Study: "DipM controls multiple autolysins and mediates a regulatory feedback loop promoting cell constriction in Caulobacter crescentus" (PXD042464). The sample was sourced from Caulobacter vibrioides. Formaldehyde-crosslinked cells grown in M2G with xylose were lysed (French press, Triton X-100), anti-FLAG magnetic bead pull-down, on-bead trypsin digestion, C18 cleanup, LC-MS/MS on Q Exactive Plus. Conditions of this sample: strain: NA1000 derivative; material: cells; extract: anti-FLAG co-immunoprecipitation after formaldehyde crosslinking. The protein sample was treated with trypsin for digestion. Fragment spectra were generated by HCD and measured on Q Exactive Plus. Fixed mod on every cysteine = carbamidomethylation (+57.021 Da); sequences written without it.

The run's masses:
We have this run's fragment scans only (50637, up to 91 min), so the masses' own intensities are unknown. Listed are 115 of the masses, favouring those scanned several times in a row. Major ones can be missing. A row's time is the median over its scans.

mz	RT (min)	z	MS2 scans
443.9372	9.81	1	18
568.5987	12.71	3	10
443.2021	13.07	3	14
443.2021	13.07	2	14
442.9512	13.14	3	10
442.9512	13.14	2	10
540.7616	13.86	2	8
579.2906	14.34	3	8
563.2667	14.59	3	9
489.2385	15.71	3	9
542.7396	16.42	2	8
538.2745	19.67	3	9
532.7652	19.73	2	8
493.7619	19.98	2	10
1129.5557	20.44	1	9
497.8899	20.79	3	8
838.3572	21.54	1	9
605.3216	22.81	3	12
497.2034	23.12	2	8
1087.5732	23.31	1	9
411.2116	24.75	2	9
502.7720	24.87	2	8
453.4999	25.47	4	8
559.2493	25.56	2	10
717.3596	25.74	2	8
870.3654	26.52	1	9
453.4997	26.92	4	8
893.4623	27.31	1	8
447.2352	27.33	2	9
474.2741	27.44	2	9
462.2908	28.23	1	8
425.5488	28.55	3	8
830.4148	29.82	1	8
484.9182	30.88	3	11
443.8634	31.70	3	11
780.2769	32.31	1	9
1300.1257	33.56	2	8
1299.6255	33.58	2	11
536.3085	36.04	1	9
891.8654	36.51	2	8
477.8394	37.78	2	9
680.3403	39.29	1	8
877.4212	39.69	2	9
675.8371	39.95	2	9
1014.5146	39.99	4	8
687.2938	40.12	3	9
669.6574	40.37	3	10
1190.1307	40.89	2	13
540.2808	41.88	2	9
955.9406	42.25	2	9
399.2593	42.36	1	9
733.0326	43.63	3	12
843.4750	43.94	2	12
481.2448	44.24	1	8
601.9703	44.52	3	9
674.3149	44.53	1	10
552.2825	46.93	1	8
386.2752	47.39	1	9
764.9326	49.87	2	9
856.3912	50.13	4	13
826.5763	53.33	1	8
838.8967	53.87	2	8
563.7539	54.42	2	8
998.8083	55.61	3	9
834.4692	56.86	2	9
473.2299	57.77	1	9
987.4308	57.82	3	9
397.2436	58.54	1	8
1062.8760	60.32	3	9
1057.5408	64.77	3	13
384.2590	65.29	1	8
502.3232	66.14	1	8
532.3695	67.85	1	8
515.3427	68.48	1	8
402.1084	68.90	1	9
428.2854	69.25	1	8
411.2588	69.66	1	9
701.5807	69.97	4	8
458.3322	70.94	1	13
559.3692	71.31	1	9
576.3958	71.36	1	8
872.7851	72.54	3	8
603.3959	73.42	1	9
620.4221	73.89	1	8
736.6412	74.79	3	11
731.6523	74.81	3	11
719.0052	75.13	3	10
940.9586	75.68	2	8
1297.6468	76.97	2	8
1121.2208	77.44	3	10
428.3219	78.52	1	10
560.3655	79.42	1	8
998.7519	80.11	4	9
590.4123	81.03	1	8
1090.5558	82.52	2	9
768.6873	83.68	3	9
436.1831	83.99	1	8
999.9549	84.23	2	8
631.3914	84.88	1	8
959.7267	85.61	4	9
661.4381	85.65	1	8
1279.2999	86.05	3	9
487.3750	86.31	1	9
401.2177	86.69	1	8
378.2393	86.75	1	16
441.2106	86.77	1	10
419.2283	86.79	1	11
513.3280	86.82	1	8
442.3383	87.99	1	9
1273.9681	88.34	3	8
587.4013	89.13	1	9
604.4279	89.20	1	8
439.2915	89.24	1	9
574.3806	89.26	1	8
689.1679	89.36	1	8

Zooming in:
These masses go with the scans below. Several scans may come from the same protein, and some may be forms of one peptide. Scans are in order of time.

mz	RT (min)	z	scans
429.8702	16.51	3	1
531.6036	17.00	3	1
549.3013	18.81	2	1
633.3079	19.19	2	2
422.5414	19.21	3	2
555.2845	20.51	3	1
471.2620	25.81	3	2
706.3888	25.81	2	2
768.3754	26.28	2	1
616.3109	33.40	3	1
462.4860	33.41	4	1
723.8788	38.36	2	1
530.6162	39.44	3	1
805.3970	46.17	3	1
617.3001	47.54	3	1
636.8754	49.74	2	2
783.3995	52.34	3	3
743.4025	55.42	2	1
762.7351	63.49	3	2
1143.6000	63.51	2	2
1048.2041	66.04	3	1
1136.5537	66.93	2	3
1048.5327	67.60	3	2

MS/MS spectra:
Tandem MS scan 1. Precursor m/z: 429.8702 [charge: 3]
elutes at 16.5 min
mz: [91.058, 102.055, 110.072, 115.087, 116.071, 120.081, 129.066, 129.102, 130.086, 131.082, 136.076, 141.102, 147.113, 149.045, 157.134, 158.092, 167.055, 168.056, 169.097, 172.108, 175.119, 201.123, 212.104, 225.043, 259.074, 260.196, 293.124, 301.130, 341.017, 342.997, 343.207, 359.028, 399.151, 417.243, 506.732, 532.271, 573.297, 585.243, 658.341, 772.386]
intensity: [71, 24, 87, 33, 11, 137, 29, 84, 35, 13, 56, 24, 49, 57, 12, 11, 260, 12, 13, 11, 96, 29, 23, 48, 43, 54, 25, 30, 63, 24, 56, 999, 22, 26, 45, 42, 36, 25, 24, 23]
Top candidate: TNYHNPADDLK
Confidence: 0.90
Other contenders: none
From: Aminopeptidase (CCNA_02933, A0A0H3CBT6)
Peak assignments: 110.072 = immonium H, 129.102 = y(1)-H2O, 130.086 = y(1)-NH3, 136.076 = immonium Y, 147.113 = y(1), 260.196 = y(2), 658.341 = y(6), 772.386 = y(7)

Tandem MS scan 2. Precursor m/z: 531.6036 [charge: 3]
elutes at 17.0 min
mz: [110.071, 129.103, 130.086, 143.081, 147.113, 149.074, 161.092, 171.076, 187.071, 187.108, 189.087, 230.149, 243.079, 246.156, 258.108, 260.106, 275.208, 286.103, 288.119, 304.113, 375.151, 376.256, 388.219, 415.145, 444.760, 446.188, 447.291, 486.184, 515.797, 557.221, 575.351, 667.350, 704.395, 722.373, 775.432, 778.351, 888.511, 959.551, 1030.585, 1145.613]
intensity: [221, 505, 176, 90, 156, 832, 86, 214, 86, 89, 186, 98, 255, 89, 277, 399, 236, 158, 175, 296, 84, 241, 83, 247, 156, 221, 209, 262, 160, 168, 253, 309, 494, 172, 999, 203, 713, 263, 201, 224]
Top candidate: MQSTDAALAEQATKK
Confidence: 0.99
Other contenders: none
From: 17 kDa surface antigen (CCNA_00359, A0A0H3C5P3)
Peak assignments: 129.103 = y(1)-H2O, 130.086 = y(1)-NH3, 143.081 = AA internal, 147.113 = y(1), 161.092 = ST-CO internal, 171.076 = ST-H2O internal, 187.071 = DA internal, 189.087 = ST internal, 230.149 = TK internal, 243.079 = b(2)-NH3, 258.108 = EQ internal, 260.106 = b(2), 275.208 = y(2), 286.103 = STD-H2O internal, 288.119 = TDA internal, 304.113 = STD internal, 375.151 = STDA internal, 376.256 = y(3), 388.219 = y(7)^2+, 444.760 = y(8)^2+, 447.291 = y(4), 515.797 = y(10)^2+, 575.351 = y(5), 667.350 = y(13)^2+, 704.395 = y(6), 722.373 = y(14)-H2O^2+, 775.432 = y(7), 888.511 = y(8), 959.551 = y(9), 1030.585 = y(10), 1145.613 = y(11)

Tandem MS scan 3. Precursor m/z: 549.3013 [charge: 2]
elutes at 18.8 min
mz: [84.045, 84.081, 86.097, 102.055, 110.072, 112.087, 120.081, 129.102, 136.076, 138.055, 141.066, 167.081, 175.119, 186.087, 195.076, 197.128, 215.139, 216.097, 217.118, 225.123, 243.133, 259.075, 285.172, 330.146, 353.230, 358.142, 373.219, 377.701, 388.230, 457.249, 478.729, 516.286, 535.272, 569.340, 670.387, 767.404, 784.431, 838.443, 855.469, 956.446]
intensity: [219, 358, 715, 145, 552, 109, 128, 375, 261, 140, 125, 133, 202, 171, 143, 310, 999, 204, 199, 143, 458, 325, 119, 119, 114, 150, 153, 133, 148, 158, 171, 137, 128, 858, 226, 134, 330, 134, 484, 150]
Top candidate: ELANTPVRPT
Confidence: 0.99
Other contenders: none
From: Aminopeptidase (CCNA_02933, A0A0H3CBT6)
Peak assignments: 84.045 = immonium E-H2O, 86.097 = immonium L/I, 102.055 = a(1), 112.087 = immonium R-NH3, 186.087 = AN internal, 197.128 = PV internal, 215.139 = a(2), 216.097 = NT internal, 217.118 = y(2), 225.123 = b(2)-H2O, 243.133 = b(2), 285.172 = y(5)^2+, 353.230 = PVR internal, 373.219 = y(3), 569.340 = y(5), 670.387 = y(6), 767.404 = y(7)-NH3, 784.431 = y(7), 838.443 = y(8)-NH3, 855.469 = y(8)

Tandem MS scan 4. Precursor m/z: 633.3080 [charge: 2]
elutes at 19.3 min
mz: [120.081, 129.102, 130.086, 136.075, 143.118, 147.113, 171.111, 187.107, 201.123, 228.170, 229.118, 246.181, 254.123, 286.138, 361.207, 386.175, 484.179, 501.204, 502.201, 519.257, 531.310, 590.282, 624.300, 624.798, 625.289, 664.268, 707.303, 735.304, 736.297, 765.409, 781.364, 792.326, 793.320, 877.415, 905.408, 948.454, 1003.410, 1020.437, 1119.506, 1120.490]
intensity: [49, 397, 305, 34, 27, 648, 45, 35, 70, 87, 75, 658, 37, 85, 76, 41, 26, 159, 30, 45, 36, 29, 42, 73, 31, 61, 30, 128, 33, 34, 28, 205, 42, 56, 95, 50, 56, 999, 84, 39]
Top candidate: NRDDYAGLDVK
Confidence: 0.99
Other contenders: none
From: Aminopeptidase (CCNA_02933, A0A0H3CBT6)
Peak assignments: 129.102 = y(1)-H2O, 130.086 = y(1)-NH3, 136.075 = immonium Y, 143.118 = GL-CO internal, 147.113 = y(1), 171.111 = GL internal, 201.123 = LD-CO internal, 228.170 = y(2)-H2O, 229.118 = LD internal, 246.181 = y(2), 254.123 = b(2)-NH3, 286.138 = GLD internal, 361.207 = y(3), 386.175 = b(3), 484.179 = b(4)-NH3, 501.204 = b(4), 531.310 = y(5), 624.300 = prec-H2O^2+, 624.798 = prec-NH3^2+, 664.268 = b(5), 735.304 = b(6), 765.409 = y(7), 792.326 = b(7), 877.415 = a(8), 905.408 = b(8), 1003.410 = b(9)-NH3, 1020.437 = b(9), 1119.506 = b(10)

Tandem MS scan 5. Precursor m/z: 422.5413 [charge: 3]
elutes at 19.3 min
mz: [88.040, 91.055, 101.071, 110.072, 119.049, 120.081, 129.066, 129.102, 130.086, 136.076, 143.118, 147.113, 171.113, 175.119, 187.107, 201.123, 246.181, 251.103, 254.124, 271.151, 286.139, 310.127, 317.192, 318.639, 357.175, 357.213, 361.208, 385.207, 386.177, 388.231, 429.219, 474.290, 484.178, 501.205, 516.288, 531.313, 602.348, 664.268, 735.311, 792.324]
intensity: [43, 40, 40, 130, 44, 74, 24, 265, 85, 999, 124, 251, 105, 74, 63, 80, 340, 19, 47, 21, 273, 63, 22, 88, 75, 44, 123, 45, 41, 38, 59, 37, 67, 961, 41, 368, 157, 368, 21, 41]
Same neutral mass as scan 4, at another charge and at about the same time. The peaks in common include scan 4's b(4), b(5), b(6), b(7), y(1), y(2), y(3) and y(5).
Top candidate: NRDDYAGLDVK
Confidence: 0.99
Other contenders: none
From: Aminopeptidase (CCNA_02933, A0A0H3CBT6)
Peak assignments: 88.040 = immonium D, 101.071 = AG-CO internal, 129.066 = AG internal, 129.102 = y(1)-H2O, 130.086 = y(1)-NH3, 136.076 = immonium Y, 143.118 = GL-CO internal, 147.113 = y(1), 171.113 = GL internal, 246.181 = y(2), 251.103 = b(4)^2+, 254.124 = b(2)-NH3, 271.151 = b(2), 286.139 = GLD internal, 357.175 = AGLD internal, 361.208 = y(3), 385.207 = GLDV internal, 386.177 = b(3), 474.290 = y(4), 484.178 = b(4)-NH3, 501.205 = b(4), 531.313 = y(5), 602.348 = y(6), 664.268 = b(5), 735.311 = b(6), 792.324 = b(7)

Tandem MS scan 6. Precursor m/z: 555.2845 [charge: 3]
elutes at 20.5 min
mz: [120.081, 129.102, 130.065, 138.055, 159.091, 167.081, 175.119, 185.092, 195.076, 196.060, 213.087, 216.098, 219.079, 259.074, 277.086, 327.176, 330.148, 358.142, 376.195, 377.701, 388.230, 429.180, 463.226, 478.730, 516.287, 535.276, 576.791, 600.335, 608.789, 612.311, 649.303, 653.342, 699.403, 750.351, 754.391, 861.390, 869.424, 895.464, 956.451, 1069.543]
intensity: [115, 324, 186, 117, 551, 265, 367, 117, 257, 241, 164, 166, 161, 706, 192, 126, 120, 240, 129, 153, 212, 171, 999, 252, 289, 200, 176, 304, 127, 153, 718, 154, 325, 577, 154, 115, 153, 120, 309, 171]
Top candidate: KALETGVSQTWSNSR
Confidence: 0.99
Other contenders: none
From: 17 kDa surface antigen (CCNA_00359, A0A0H3C5P3)
Peak assignments: 159.091 = immonium W, 175.119 = y(1), 376.195 = y(3), 463.226 = y(4), 600.335 = b(6), 649.303 = y(5), 699.403 = b(7), 750.351 = y(6), 861.390 = y(7)-NH3
Further peaks fit a co-eluting peptide: EM[Oxidation]VAM[Oxidation]LSDTHQAAAR (3+), giving 277.086 = b(2), 388.230 = y(4), 516.287 = y(5), 653.342 = y(6), 754.391 = y(7), 869.424 = y(8), 956.451 = y(9), 1069.543 = y(10)

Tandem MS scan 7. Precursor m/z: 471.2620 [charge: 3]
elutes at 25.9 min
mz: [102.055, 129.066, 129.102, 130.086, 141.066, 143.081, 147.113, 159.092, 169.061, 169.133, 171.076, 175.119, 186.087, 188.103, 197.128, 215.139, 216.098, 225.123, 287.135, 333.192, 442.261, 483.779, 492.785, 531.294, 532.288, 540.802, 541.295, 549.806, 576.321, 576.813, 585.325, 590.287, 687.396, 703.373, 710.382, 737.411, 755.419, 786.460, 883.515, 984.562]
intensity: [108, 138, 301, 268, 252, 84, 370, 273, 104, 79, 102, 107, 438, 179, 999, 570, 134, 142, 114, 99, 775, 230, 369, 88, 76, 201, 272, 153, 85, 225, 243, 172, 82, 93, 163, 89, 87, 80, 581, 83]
Against scan 3, the neutral mass is about 314.18 Da heavier. Moved by the same mass, divided by the ion's charge: scan 3's y(2) to 531.294 (y(4) here), y(3) to 687.396 (y(5) here), y(5) to 883.515 (y(7) here), y(5)^2+ to 442.261 (y(7)^2+ here), y(6) to 984.562 (y(8) here).
Top candidate: ELANTPVRPTWK
Confidence: 0.99
Other contenders: none
From: Aminopeptidase (CCNA_02933, A0A0H3CBT6)
Peak assignments: 102.055 = a(1), 129.102 = y(1)-H2O, 130.086 = y(1)-NH3, 147.113 = y(1), 159.092 = immonium W, 169.133 = PV-CO internal, 186.087 = AN internal, 188.103 = NT-CO internal, 197.128 = PV internal, 215.139 = a(2), 216.098 = NT internal, 225.123 = b(2)-H2O, 287.135 = ANT internal, 333.192 = y(2), 442.261 = y(7)^2+, 483.779 = y(8)-H2O^2+, 492.785 = y(8)^2+, 531.294 = y(4), 540.802 = y(9)-H2O^2+, 541.295 = y(9)-NH3^2+, 549.806 = y(9)^2+, 576.321 = y(10)-H2O^2+, 576.813 = y(10)-NH3^2+, 585.325 = y(10)^2+, 687.396 = y(5), 737.411 = PVRPTW internal, 786.460 = y(6), 883.515 = y(7), 984.562 = y(8)

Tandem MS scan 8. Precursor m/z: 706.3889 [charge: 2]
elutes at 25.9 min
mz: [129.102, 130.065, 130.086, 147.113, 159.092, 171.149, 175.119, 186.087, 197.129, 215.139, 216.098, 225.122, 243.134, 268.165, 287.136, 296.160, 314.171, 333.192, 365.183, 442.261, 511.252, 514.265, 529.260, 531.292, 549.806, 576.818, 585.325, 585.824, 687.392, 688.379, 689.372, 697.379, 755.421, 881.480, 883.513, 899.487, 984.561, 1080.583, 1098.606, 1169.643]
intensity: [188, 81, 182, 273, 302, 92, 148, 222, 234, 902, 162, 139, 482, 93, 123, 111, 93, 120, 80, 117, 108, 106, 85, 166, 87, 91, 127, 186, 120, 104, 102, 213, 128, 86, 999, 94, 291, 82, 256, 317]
Same neutral mass as scan 7, at another charge and at about the same time. The peaks in common include that scan's y(2), y(4), y(5), y(7), y(7)^2+, y(8), y(9)^2+ and y(10)^2+.
Top candidate: ELANTPVRPTWK
Confidence: 0.99
Other contenders: none
From: Aminopeptidase (CCNA_02933, A0A0H3CBT6)
Peak assignments: 129.102 = y(1)-H2O, 130.086 = y(1)-NH3, 147.113 = y(1), 159.092 = immonium W, 186.087 = AN internal, 197.129 = PV internal, 215.139 = a(2), 216.098 = NT internal, 225.122 = b(2)-H2O, 243.134 = b(2), 287.136 = ANT internal, 296.160 = b(3)-H2O, 314.171 = b(3), 333.192 = y(2), 442.261 = y(7)^2+, 511.252 = b(5)-H2O, 514.265 = y(4)-NH3, 529.260 = b(5), 531.292 = y(4), 549.806 = y(9)^2+, 585.325 = y(10)^2+, 687.392 = y(5), 697.379 = prec-H2O^2+, 881.480 = b(8), 883.513 = y(7), 984.561 = y(8), 1098.606 = y(9), 1169.643 = y(10)

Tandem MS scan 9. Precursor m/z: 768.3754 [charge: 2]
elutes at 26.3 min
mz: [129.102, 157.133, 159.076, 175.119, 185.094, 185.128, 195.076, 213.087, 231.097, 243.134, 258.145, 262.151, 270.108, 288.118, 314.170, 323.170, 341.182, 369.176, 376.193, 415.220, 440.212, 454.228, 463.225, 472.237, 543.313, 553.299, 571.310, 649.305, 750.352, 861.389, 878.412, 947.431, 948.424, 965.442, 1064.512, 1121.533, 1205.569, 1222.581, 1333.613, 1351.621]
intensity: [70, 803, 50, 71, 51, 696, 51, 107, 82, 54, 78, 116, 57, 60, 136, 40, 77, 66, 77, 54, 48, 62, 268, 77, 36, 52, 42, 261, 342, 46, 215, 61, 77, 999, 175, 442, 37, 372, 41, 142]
Relative to scan 6, the neutral mass is about 128.10 Da lighter. The peaks in common include that scan's y(1), y(3), y(4), y(5) and y(6). Shifted by that mass: scan 6's b(6) to 472.237 (b(5) here), b(7) to 571.310 (b(6) here).
Top candidate: ALETGVSQTWSNSR
Confidence: 0.99
Other contenders: none
From: 17 kDa surface antigen (CCNA_00359, A0A0H3C5P3)
Peak assignments: 157.133 = a(2), 159.076 = TG internal, 175.119 = y(1), 185.128 = b(2), 213.087 = ET-H2O internal, 231.097 = ET internal, 243.134 = LE internal, 258.145 = TGV internal, 262.151 = y(2), 270.108 = ETG-H2O internal, 288.118 = ETG internal, 314.170 = b(3), 376.193 = y(3), 415.220 = b(4), 454.228 = b(5)-H2O, 463.225 = y(4), 472.237 = b(5), 543.313 = a(6), 553.299 = b(6)-H2O, 571.310 = b(6), 649.305 = y(5), 750.352 = y(6), 861.389 = y(7)-NH3, 878.412 = y(7), 947.431 = y(8)-H2O, 948.424 = y(8)-NH3, 965.442 = y(8), 1064.512 = y(9), 1121.533 = y(10), 1222.581 = y(11), 1333.613 = y(12)-H2O, 1351.621 = y(12)

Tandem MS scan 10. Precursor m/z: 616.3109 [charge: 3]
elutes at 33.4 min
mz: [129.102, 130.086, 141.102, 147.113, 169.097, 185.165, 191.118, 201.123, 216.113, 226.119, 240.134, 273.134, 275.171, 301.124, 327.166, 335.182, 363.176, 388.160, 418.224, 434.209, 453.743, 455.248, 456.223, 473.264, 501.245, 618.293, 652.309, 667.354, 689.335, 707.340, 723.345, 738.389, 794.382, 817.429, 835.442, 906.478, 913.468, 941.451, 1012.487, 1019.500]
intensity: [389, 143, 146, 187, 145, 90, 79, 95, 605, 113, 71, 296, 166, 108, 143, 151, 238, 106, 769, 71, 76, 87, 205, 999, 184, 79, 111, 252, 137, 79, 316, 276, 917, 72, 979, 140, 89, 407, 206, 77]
Top candidate: KGDFFGAAFAPAGHPSAAK
Confidence: 0.99
Other contenders: none
From: Aminopeptidase (CCNA_02933, A0A0H3CBT6)
Peak assignments: 129.102 = y(1)-H2O, 130.086 = y(1)-NH3, 147.113 = y(1), 169.097 = b(2)-NH3, 201.123 = y(2)-NH3, 226.119 = PAG internal, 240.134 = APA internal, 327.166 = PSAA internal, 363.176 = PAGH internal, 418.224 = y(9)^2+, 453.743 = y(10)^2+, 652.309 = b(6), 667.354 = y(7), 723.345 = b(7), 738.389 = y(8), 794.382 = b(8), 817.429 = y(9)-H2O, 835.442 = y(9), 906.478 = y(10), 941.451 = b(9), 1012.487 = b(10)

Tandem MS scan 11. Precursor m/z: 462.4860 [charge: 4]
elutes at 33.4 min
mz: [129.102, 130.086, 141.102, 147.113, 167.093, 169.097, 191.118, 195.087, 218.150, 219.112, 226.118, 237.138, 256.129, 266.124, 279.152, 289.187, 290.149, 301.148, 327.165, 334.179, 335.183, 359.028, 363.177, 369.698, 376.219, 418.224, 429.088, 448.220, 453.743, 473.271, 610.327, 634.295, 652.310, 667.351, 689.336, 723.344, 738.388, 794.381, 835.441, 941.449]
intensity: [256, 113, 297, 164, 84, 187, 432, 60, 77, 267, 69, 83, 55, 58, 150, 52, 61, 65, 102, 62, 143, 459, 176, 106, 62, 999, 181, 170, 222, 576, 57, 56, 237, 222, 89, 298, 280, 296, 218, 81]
Same neutral mass as scan 10, in a different charge state and at about the same time. The peaks in common include scan 10's b(8), b(9), y(1), y(7), y(8), y(9), y(9)^2+ and y(10)^2+.
Top candidate: KGDFFGAAFAPAGHPSAAK
Confidence: 0.99
Other contenders: none
From: Aminopeptidase (CCNA_02933, A0A0H3CBT6)
Peak assignments: 129.102 = y(1)-H2O, 130.086 = y(1)-NH3, 147.113 = y(1), 167.093 = GH-CO internal, 169.097 = b(2)-NH3, 191.118 = AF-CO internal, 195.087 = GH internal, 218.150 = y(2), 219.112 = AF internal, 226.118 = PAG internal, 237.138 = y(5)^2+, 256.129 = PSA internal, 266.124 = AGH internal, 279.152 = y(9)^3+, 289.187 = y(3), 290.149 = AAF internal, 301.148 = b(3), 327.165 = PSAA internal, 334.179 = y(7)^2+, 363.177 = PAGH internal, 369.698 = y(8)^2+, 376.219 = y(4), 418.224 = y(9)^2+, 448.220 = b(4), 453.743 = y(10)^2+, 473.271 = y(5), 610.327 = y(6), 634.295 = b(6)-H2O, 652.310 = b(6), 667.351 = y(7), 723.344 = b(7), 738.388 = y(8), 794.381 = b(8), 835.441 = y(9), 941.449 = b(9)

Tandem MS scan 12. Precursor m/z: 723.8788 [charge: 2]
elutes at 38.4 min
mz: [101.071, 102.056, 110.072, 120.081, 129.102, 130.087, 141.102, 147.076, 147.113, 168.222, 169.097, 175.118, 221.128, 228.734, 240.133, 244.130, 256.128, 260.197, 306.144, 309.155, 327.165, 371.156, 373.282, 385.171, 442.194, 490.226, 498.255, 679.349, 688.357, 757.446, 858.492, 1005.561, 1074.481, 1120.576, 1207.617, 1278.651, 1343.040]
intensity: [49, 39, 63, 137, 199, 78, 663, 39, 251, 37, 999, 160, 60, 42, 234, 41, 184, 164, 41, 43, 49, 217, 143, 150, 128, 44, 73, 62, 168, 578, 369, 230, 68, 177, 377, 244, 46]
Top candidate: APASDFTPSAEIIK
Confidence: 0.99
Other contenders: none
From: Aminopeptidase (CCNA_02933, A0A0H3CBT6)
Peak assignments: 102.056 = immonium E, 120.081 = immonium F, 129.102 = y(1)-H2O, 130.087 = y(1)-NH3, 141.102 = a(2), 147.113 = y(1), 169.097 = b(2), 240.133 = b(3), 256.128 = PAS internal, 260.197 = y(2), 309.155 = b(4)-H2O, 327.165 = b(4), 371.156 = PASD internal, 373.282 = y(3), 385.171 = PSAE internal, 442.194 = b(5), 498.255 = PSAEI internal, 679.349 = y(13)-H2O^2+, 688.357 = y(13)^2+, 757.446 = y(7), 858.492 = y(8), 1005.561 = y(9), 1074.481 = b(11), 1120.576 = y(10), 1207.617 = y(11), 1278.651 = y(12)

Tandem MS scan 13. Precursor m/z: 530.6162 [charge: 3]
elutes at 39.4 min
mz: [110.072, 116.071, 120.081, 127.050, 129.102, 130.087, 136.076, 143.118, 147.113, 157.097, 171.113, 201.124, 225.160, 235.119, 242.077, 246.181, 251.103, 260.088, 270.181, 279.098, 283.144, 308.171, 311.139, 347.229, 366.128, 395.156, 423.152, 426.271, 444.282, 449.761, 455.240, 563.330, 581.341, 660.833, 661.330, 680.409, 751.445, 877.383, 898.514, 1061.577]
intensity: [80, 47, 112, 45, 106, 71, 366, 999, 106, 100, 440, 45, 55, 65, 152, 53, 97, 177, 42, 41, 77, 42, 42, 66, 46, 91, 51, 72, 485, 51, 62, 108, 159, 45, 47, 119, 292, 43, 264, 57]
Top candidate: GLVGSDYFAVHPTVK
Confidence: 0.99
Other contenders: none
From: Aminopeptidase (CCNA_02933, A0A0H3CBT6)
Peak assignments: 110.072 = immonium H, 120.081 = immonium F, 129.102 = y(1)-H2O, 130.087 = y(1)-NH3, 136.076 = immonium Y, 143.118 = a(2), 147.113 = y(1), 157.097 = VG internal, 171.113 = b(2), 201.124 = TV internal, 235.119 = HP internal, 242.077 = GSD-H2O internal, 246.181 = y(2), 251.103 = DY-CO internal, 260.088 = GSD internal, 270.181 = b(3), 279.098 = DY internal, 283.144 = YF-CO internal, 308.171 = AVH internal, 311.139 = YF internal, 347.229 = y(3), 366.128 = SDY internal, 423.152 = GSDY internal, 426.271 = y(4)-H2O, 444.282 = y(4), 449.761 = y(8)^2+, 455.240 = FAVH internal, 563.330 = y(5)-H2O, 581.341 = y(5), 660.833 = y(12)^2+, 661.330 = y(12)^2+ M+1, 680.409 = y(6), 751.445 = y(7), 898.514 = y(8), 1061.577 = y(9)

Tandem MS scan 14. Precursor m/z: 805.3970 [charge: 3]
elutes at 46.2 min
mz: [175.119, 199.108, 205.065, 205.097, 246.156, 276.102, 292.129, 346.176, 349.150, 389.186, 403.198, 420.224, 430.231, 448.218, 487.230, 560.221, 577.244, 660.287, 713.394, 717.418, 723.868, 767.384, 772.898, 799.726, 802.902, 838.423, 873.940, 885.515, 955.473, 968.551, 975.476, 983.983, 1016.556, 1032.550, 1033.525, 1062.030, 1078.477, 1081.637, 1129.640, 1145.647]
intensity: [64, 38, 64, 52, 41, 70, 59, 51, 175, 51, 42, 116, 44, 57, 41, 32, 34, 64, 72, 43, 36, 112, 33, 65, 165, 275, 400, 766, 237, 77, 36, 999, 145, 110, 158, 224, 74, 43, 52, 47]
Top candidate: SGFGVGYAAASLVRPTGQMAASCR
Confidence: 0.90
Other contenders: none
From: 17 kDa surface antigen (CCNA_00359, A0A0H3C5P3)
Peak assignments: 175.119 = y(1), 199.108 = PT internal, 205.097 = GF internal, 292.129 = b(3), 349.150 = b(4), 420.224 = a(5), 448.218 = b(5), 487.230 = b(6)-H2O, 723.868 = y(13)^2+, 767.384 = y(14)^2+, 799.726 = prec-NH3^3+, 802.902 = y(15)^2+, 838.423 = y(16)^2+, 873.940 = y(17)^2+, 955.473 = y(18)^2+, 975.476 = y(19)-NH3^2+, 983.983 = y(19)^2+, 1033.525 = y(20)^2+, 1062.030 = y(21)^2+, 1078.477 = y(10)

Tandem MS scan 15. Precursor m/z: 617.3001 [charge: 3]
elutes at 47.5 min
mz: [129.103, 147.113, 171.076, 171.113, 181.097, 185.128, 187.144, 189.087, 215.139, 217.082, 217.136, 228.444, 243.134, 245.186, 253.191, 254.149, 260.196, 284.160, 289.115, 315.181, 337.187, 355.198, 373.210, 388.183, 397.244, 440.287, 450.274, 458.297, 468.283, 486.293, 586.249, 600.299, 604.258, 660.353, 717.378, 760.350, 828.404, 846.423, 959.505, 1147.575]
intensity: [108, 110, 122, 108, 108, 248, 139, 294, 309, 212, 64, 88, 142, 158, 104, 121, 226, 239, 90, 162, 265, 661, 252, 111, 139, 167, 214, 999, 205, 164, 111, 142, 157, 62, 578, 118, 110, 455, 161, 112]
Top candidate: SESSNVVGMIEGSDPTLK
Confidence: 0.99
Other contenders: none
From: Aminopeptidase (CCNA_02933, A0A0H3CBT6)
Peak assignments: 129.103 = y(1)-H2O, 147.113 = y(1), 187.144 = TL-CO internal, 189.087 = a(2), 215.139 = TL internal, 217.082 = b(2), 243.134 = IE internal, 260.196 = y(2), 289.115 = SSN internal, 388.183 = SSNV internal, 440.287 = y(4)-H2O, 458.297 = y(4), 586.249 = b(6)-H2O, 604.258 = b(6), 660.353 = y(6), 717.378 = y(7), 760.350 = b(8), 828.404 = y(8)-H2O, 846.423 = y(8), 959.505 = y(9), 1147.575 = y(11)

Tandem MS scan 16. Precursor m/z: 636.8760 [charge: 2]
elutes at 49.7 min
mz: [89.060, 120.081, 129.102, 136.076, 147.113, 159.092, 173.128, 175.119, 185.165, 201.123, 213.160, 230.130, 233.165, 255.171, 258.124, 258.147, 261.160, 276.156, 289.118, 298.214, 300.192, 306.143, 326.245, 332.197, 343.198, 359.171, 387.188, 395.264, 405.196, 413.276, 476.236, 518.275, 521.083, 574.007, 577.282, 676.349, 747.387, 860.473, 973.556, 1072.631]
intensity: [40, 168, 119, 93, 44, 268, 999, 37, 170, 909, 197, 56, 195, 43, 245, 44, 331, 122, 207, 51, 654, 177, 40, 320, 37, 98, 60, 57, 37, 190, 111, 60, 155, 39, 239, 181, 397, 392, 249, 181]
Top candidate: SIVLLAVTAEEK
Confidence: 0.99
Other contenders: none
From: Aminopeptidase (CCNA_02933, A0A0H3CBT6)
Peak assignments: 129.102 = y(1)-H2O, 147.113 = y(1), 173.128 = a(2), 185.165 = IV-CO internal, 201.123 = b(2), 213.160 = IV internal, 258.147 = y(2)-H2O, 276.156 = y(2), 298.214 = LLA internal, 300.192 = b(3), 326.245 = IVL internal, 343.198 = AVTA internal, 387.188 = y(3)-H2O, 395.264 = b(4)-H2O, 405.196 = y(3), 413.276 = b(4), 476.236 = y(4), 577.282 = y(5), 676.349 = y(6), 747.387 = y(7), 860.473 = y(8), 973.556 = y(9), 1072.631 = y(10)

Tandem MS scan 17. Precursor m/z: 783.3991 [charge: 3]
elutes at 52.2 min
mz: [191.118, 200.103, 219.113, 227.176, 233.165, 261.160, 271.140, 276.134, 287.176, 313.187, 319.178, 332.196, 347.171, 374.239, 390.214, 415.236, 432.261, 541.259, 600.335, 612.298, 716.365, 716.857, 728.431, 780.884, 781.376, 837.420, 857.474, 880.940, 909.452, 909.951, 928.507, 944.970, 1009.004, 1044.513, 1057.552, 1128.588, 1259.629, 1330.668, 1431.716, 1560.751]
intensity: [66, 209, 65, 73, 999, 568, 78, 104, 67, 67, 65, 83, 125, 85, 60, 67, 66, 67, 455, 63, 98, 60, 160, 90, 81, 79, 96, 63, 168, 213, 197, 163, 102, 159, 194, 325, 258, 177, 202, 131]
Top candidate: LFAGAAGSLETAMAEAEKPEGAVK
Confidence: 0.99
Other contenders: none
From: Aminopeptidase (CCNA_02933, A0A0H3CBT6)
Peak assignments: 191.118 = FA-CO internal, 200.103 = AGA internal, 219.113 = FA internal, 233.165 = a(2), 261.160 = b(2), 271.140 = AGAA internal, 276.134 = FAG internal, 332.196 = b(3), 347.171 = FAGA internal, 374.239 = y(4), 600.335 = y(6), 716.365 = y(14)^2+, 728.431 = y(7), 780.884 = y(15)^2+, 837.420 = y(16)^2+, 857.474 = y(8), 880.940 = y(17)^2+, 909.452 = y(18)^2+, 909.951 = y(18)^2+ M+1, 928.507 = y(9), 944.970 = y(19)^2+, 1009.004 = y(21)^2+, 1044.513 = y(22)^2+, 1057.552 = y(10), 1128.588 = y(11), 1259.629 = y(12), 1330.668 = y(13), 1431.716 = y(14), 1560.751 = y(15)

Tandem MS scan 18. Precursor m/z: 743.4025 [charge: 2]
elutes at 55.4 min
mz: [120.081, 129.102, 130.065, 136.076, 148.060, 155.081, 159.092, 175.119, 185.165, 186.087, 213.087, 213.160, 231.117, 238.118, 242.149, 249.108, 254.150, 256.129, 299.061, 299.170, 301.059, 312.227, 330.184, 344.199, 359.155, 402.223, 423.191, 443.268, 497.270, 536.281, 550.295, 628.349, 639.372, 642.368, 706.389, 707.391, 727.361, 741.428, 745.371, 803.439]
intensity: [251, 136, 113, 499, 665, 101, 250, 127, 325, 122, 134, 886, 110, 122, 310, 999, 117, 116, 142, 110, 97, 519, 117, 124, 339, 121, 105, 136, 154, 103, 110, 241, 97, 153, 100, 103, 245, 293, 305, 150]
Top candidate: IVVMLGGAPASIQTE
Confidence: 0.90
Other contenders: none
From: Aminopeptidase (CCNA_02933, A0A0H3CBT6)
Peak assignments: 148.060 = y(1), 185.165 = a(2), 186.087 = GGA internal, 213.160 = b(2), 231.117 = VM internal, 238.118 = PAS-H2O internal, 242.149 = IQ internal, 249.108 = y(2), 256.129 = PAS internal, 299.170 = LGGA internal, 312.227 = b(3), 330.184 = VVM internal, 344.199 = VML internal, 359.155 = y(3)-H2O, 443.268 = b(4), 497.270 = PASIQ internal, 727.361 = y(7)-H2O, 741.428 = b(8), 745.371 = y(7)

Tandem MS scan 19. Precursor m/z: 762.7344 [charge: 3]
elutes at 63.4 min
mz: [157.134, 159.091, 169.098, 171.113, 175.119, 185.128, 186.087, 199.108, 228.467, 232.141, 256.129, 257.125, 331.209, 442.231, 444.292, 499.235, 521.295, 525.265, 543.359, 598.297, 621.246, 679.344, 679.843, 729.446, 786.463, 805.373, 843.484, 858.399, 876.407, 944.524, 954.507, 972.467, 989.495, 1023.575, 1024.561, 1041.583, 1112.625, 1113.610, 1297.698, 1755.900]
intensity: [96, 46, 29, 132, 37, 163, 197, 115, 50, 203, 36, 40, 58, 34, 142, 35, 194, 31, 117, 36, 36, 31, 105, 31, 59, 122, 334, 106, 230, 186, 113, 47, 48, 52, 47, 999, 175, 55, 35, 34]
Top candidate: LAAGETFDAIGQAPTGGWVLVGR
Confidence: 0.99
Other contenders: none
From: 17 kDa surface antigen (CCNA_00359, A0A0H3C5P3)
Peak assignments: 157.134 = a(2), 159.091 = immonium W, 169.098 = AP internal, 171.113 = IG internal, 175.119 = y(1), 185.128 = b(2), 186.087 = GQ internal, 199.108 = PT internal, 232.141 = y(2), 256.129 = PTG internal, 257.125 = GQA internal, 331.209 = y(3), 442.231 = b(5), 444.292 = y(4), 521.295 = y(10)^2+, 525.265 = b(6)-H2O, 543.359 = y(5), 598.297 = PTGGWV internal, 729.446 = y(6), 786.463 = y(7), 805.373 = b(8), 843.484 = y(8), 858.399 = b(9)-H2O, 876.407 = b(9), 944.524 = y(9), 989.495 = b(10), 1023.575 = y(10)-H2O, 1024.561 = y(10)-NH3, 1041.583 = y(10), 1112.625 = y(11), 1297.698 = y(13)

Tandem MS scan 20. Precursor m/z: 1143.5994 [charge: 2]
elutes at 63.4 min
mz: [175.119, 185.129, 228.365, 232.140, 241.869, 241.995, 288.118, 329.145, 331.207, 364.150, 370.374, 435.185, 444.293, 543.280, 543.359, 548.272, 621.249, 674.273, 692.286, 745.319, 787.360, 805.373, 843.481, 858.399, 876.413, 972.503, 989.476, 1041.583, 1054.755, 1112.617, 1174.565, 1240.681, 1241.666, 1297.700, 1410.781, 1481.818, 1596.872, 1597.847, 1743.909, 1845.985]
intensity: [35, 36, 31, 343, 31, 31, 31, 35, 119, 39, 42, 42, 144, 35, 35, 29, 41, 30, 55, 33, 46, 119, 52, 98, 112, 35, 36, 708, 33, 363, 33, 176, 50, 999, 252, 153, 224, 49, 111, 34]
The same neutral mass as scan 19, at another charge and at about the same time. Shared peaks include scan 19's y(2), y(3), y(4), y(5), y(8), y(10), y(11) and y(13).
Top candidate: LAAGETFDAIGQAPTGGWVLVGR
Confidence: 0.99
Other contenders: none
From: 17 kDa surface antigen (CCNA_00359, A0A0H3C5P3)
Peak assignments: 175.119 = y(1), 185.129 = b(2), 232.140 = y(2), 288.118 = GET internal, 329.145 = AAGE internal, 331.207 = y(3), 364.150 = TFD internal, 435.185 = GETF internal, 444.293 = y(4), 543.280 = b(6), 543.359 = y(5), 787.360 = b(8)-H2O, 805.373 = b(8), 843.481 = y(8), 858.399 = b(9)-H2O, 876.413 = b(9), 989.476 = b(10), 1041.583 = y(10), 1112.617 = y(11), 1174.565 = b(12), 1240.681 = y(12), 1297.700 = y(13), 1410.781 = y(14), 1481.818 = y(15), 1596.872 = y(16), 1743.909 = y(17)

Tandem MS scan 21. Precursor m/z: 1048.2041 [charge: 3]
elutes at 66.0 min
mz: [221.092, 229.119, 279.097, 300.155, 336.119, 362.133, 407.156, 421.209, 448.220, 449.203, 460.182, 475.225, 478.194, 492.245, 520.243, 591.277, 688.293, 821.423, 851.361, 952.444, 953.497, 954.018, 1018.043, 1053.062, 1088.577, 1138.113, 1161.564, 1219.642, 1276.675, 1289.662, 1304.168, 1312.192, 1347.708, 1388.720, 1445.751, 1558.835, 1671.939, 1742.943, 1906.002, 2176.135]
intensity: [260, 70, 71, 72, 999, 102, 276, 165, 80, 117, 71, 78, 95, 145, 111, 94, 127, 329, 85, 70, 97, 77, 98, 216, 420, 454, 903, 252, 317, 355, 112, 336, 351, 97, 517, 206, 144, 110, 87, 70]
Top candidate: GYDIAANYVAAQYALLGVKPAGDNGSFLQR
Confidence: 0.99
Other contenders: none
From: Aminopeptidase (CCNA_02933, A0A0H3CBT6)
Peak assignments: 221.092 = b(2), 229.119 = DI internal, 279.097 = YD internal, 300.155 = DIA internal, 336.119 = b(3), 421.209 = a(4), 448.220 = ANYV internal, 449.203 = b(4), 492.245 = a(5), 520.243 = b(5), 591.277 = b(6), 688.293 = b(7)-NH3, 821.423 = y(7), 851.361 = b(8)-NH3, 1053.062 = y(20)^2+, 1088.577 = y(21)^2+, 1138.113 = y(22)^2+, 1161.564 = y(11), 1219.642 = y(23)^2+, 1276.675 = y(24)^2+, 1289.662 = y(12), 1312.192 = y(25)^2+, 1347.708 = y(26)^2+, 1388.720 = y(13), 1445.751 = y(14), 1558.835 = y(15), 1671.939 = y(16), 1742.943 = y(17), 1906.002 = y(18), 2176.135 = y(21)

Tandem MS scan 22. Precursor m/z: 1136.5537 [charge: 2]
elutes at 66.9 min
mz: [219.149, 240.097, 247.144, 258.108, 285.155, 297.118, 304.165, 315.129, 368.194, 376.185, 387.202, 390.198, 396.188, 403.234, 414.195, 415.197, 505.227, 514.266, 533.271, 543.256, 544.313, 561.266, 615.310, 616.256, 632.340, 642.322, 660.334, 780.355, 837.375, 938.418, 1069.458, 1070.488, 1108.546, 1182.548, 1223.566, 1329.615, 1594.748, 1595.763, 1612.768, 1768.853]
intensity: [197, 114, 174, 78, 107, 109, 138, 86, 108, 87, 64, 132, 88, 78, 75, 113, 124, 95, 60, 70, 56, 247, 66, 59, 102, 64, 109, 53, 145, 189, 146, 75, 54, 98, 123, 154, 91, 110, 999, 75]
Top candidate: FVEQGVPSVFLMTGFQN[Deamidated]GGEK
Confidence: 0.99
Other contenders: none
From: Aminopeptidase (CCNA_02933, A0A0H3CBT6)
Peak assignments: 219.149 = a(2), 240.097 = EQ-H2O internal, 247.144 = b(2), 258.108 = EQ internal, 285.155 = QGV internal, 297.118 = EQG-H2O internal, 315.129 = EQG internal, 376.185 = b(3), 390.198 = y(4), 414.195 = VEQG internal, 505.227 = y(5), 533.271 = a(5), 543.256 = b(5)-H2O, 544.313 = PSVFL internal, 561.266 = b(5), 616.256 = y(6)-NH3, 632.340 = a(6), 642.322 = b(6)-H2O, 660.334 = b(6), 780.355 = y(7), 837.375 = y(8), 938.418 = y(9), 1069.458 = y(10), 1182.548 = y(11), 1329.615 = y(12), 1594.748 = y(15)-H2O, 1595.763 = y(15)-H2O M+1, 1612.768 = y(15), 1768.853 = y(17)

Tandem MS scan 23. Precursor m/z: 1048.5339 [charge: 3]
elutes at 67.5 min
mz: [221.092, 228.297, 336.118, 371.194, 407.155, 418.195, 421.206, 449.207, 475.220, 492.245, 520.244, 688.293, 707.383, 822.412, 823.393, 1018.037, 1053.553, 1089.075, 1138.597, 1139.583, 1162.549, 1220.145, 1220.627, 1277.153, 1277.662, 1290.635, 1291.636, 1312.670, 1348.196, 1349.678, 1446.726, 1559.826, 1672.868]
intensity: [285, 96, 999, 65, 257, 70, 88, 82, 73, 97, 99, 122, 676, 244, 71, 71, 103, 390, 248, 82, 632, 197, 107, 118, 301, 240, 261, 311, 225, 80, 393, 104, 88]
Compared with scan 21, the neutral mass is about 0.99 Da heavier. Shared peaks include that scan's b(2), b(3), b(4) and b(5). Shifted by that mass: that scan's y(7) to 822.412, y(11) to 1162.549, y(12) to 1290.635, y(14) to 1446.726, y(15) to 1559.826.
Top candidate: GYDIAANYVAAQYALLGVKPAGDN[Deamidated]GSFLQR
Confidence: 0.99
Other contenders: none
From: Aminopeptidase (CCNA_02933, A0A0H3CBT6)
Peak assignments: 221.092 = b(2), 336.118 = b(3), 371.194 = DIAA internal, 407.155 = N[Deamidated]GSF internal, 421.206 = a(4), 449.207 = b(4), 492.245 = a(5), 520.244 = b(5), 688.293 = b(7)-NH3, 707.383 = y(6), 822.412 = y(7), 1018.037 = y(19)^2+, 1053.553 = y(20)^2+, 1089.075 = y(21)^2+, 1138.597 = y(22)^2+, 1162.549 = y(11), 1220.145 = y(23)^2+, 1277.153 = y(24)^2+, 1277.662 = y(24)^2+ M+1, 1290.635 = y(12), 1291.636 = y(12) M+1, 1312.670 = y(25)^2+, 1348.196 = y(26)^2+, 1446.726 = y(14), 1559.826 = y(15)

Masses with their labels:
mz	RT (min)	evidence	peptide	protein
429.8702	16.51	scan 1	TNYHNPADDLK	Aminopeptidase (A0A0H3CBT6)
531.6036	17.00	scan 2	MQSTDAALAEQATKK	17 kDa surface antigen (A0A0H3C5P3)
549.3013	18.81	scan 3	ELANTPVRPT	Aminopeptidase (A0A0H3CBT6)
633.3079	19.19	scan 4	NRDDYAGLDVK	Aminopeptidase (A0A0H3CBT6)
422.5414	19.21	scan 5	NRDDYAGLDVK	Aminopeptidase (A0A0H3CBT6)
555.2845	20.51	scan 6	KALETGVSQTWSNSR	17 kDa surface antigen (A0A0H3C5P3)
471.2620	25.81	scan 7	ELANTPVRPTWK	Aminopeptidase (A0A0H3CBT6)
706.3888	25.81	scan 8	ELANTPVRPTWK	Aminopeptidase (A0A0H3CBT6)
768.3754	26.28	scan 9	ALETGVSQTWSNSR	17 kDa surface antigen (A0A0H3C5P3)
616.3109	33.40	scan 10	KGDFFGAAFAPAGHPSAAK	Aminopeptidase (A0A0H3CBT6)
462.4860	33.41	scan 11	KGDFFGAAFAPAGHPSAAK	Aminopeptidase (A0A0H3CBT6)
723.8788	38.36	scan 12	APASDFTPSAEIIK	Aminopeptidase (A0A0H3CBT6)
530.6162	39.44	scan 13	GLVGSDYFAVHPTVK	Aminopeptidase (A0A0H3CBT6)
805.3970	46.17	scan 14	SGFGVGYAAASLVRPTGQMAASCR	17 kDa surface antigen (A0A0H3C5P3)
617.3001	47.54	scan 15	SESSNVVGMIEGSDPTLK	Aminopeptidase (A0A0H3CBT6)
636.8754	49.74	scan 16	SIVLLAVTAEEK	Aminopeptidase (A0A0H3CBT6)
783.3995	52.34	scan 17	LFAGAAGSLETAMAEAEKPEGAVK	Aminopeptidase (A0A0H3CBT6)
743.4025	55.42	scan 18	IVVMLGGAPASIQTE	Aminopeptidase (A0A0H3CBT6)
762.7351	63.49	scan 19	LAAGETFDAIGQAPTGGWVLVGR	17 kDa surface antigen (A0A0H3C5P3)
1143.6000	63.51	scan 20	LAAGETFDAIGQAPTGGWVLVGR	17 kDa surface antigen (A0A0H3C5P3)
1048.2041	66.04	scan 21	GYDIAANYVAAQYALLGVKPAGDNGSFLQR	Aminopeptidase (A0A0H3CBT6)
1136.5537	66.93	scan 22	FVEQGVPSVFLMTGFQN[Deamidated]GGEK	Aminopeptidase (A0A0H3CBT6)
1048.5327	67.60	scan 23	GYDIAANYVAAQYALLGVKPAGDN[Deamidated]GSFLQR	Aminopeptidase (A0A0H3CBT6)

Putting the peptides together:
- Scans 1, 3, 4, 5, 7, 8, 10, 11, 12, 13, 15, 16, 17, 18, 21, 22 and 23: 13 peptides of Aminopeptidase (CCNA_02933, A0A0H3CBT6). These scans cover residues 44-57, 77-106, 168-178, 181-195, 274-297, 316-333, 390-416, 482-502, 510-520 and 541-571 of its 571 residues.
- Scans 2, 6, 9, 14, 19 and 20: 5 peptides of 17 kDa surface antigen (CCNA_00359, A0A0H3C5P3). These scans cover residues 94-122 and 186-232 of its 265 residues.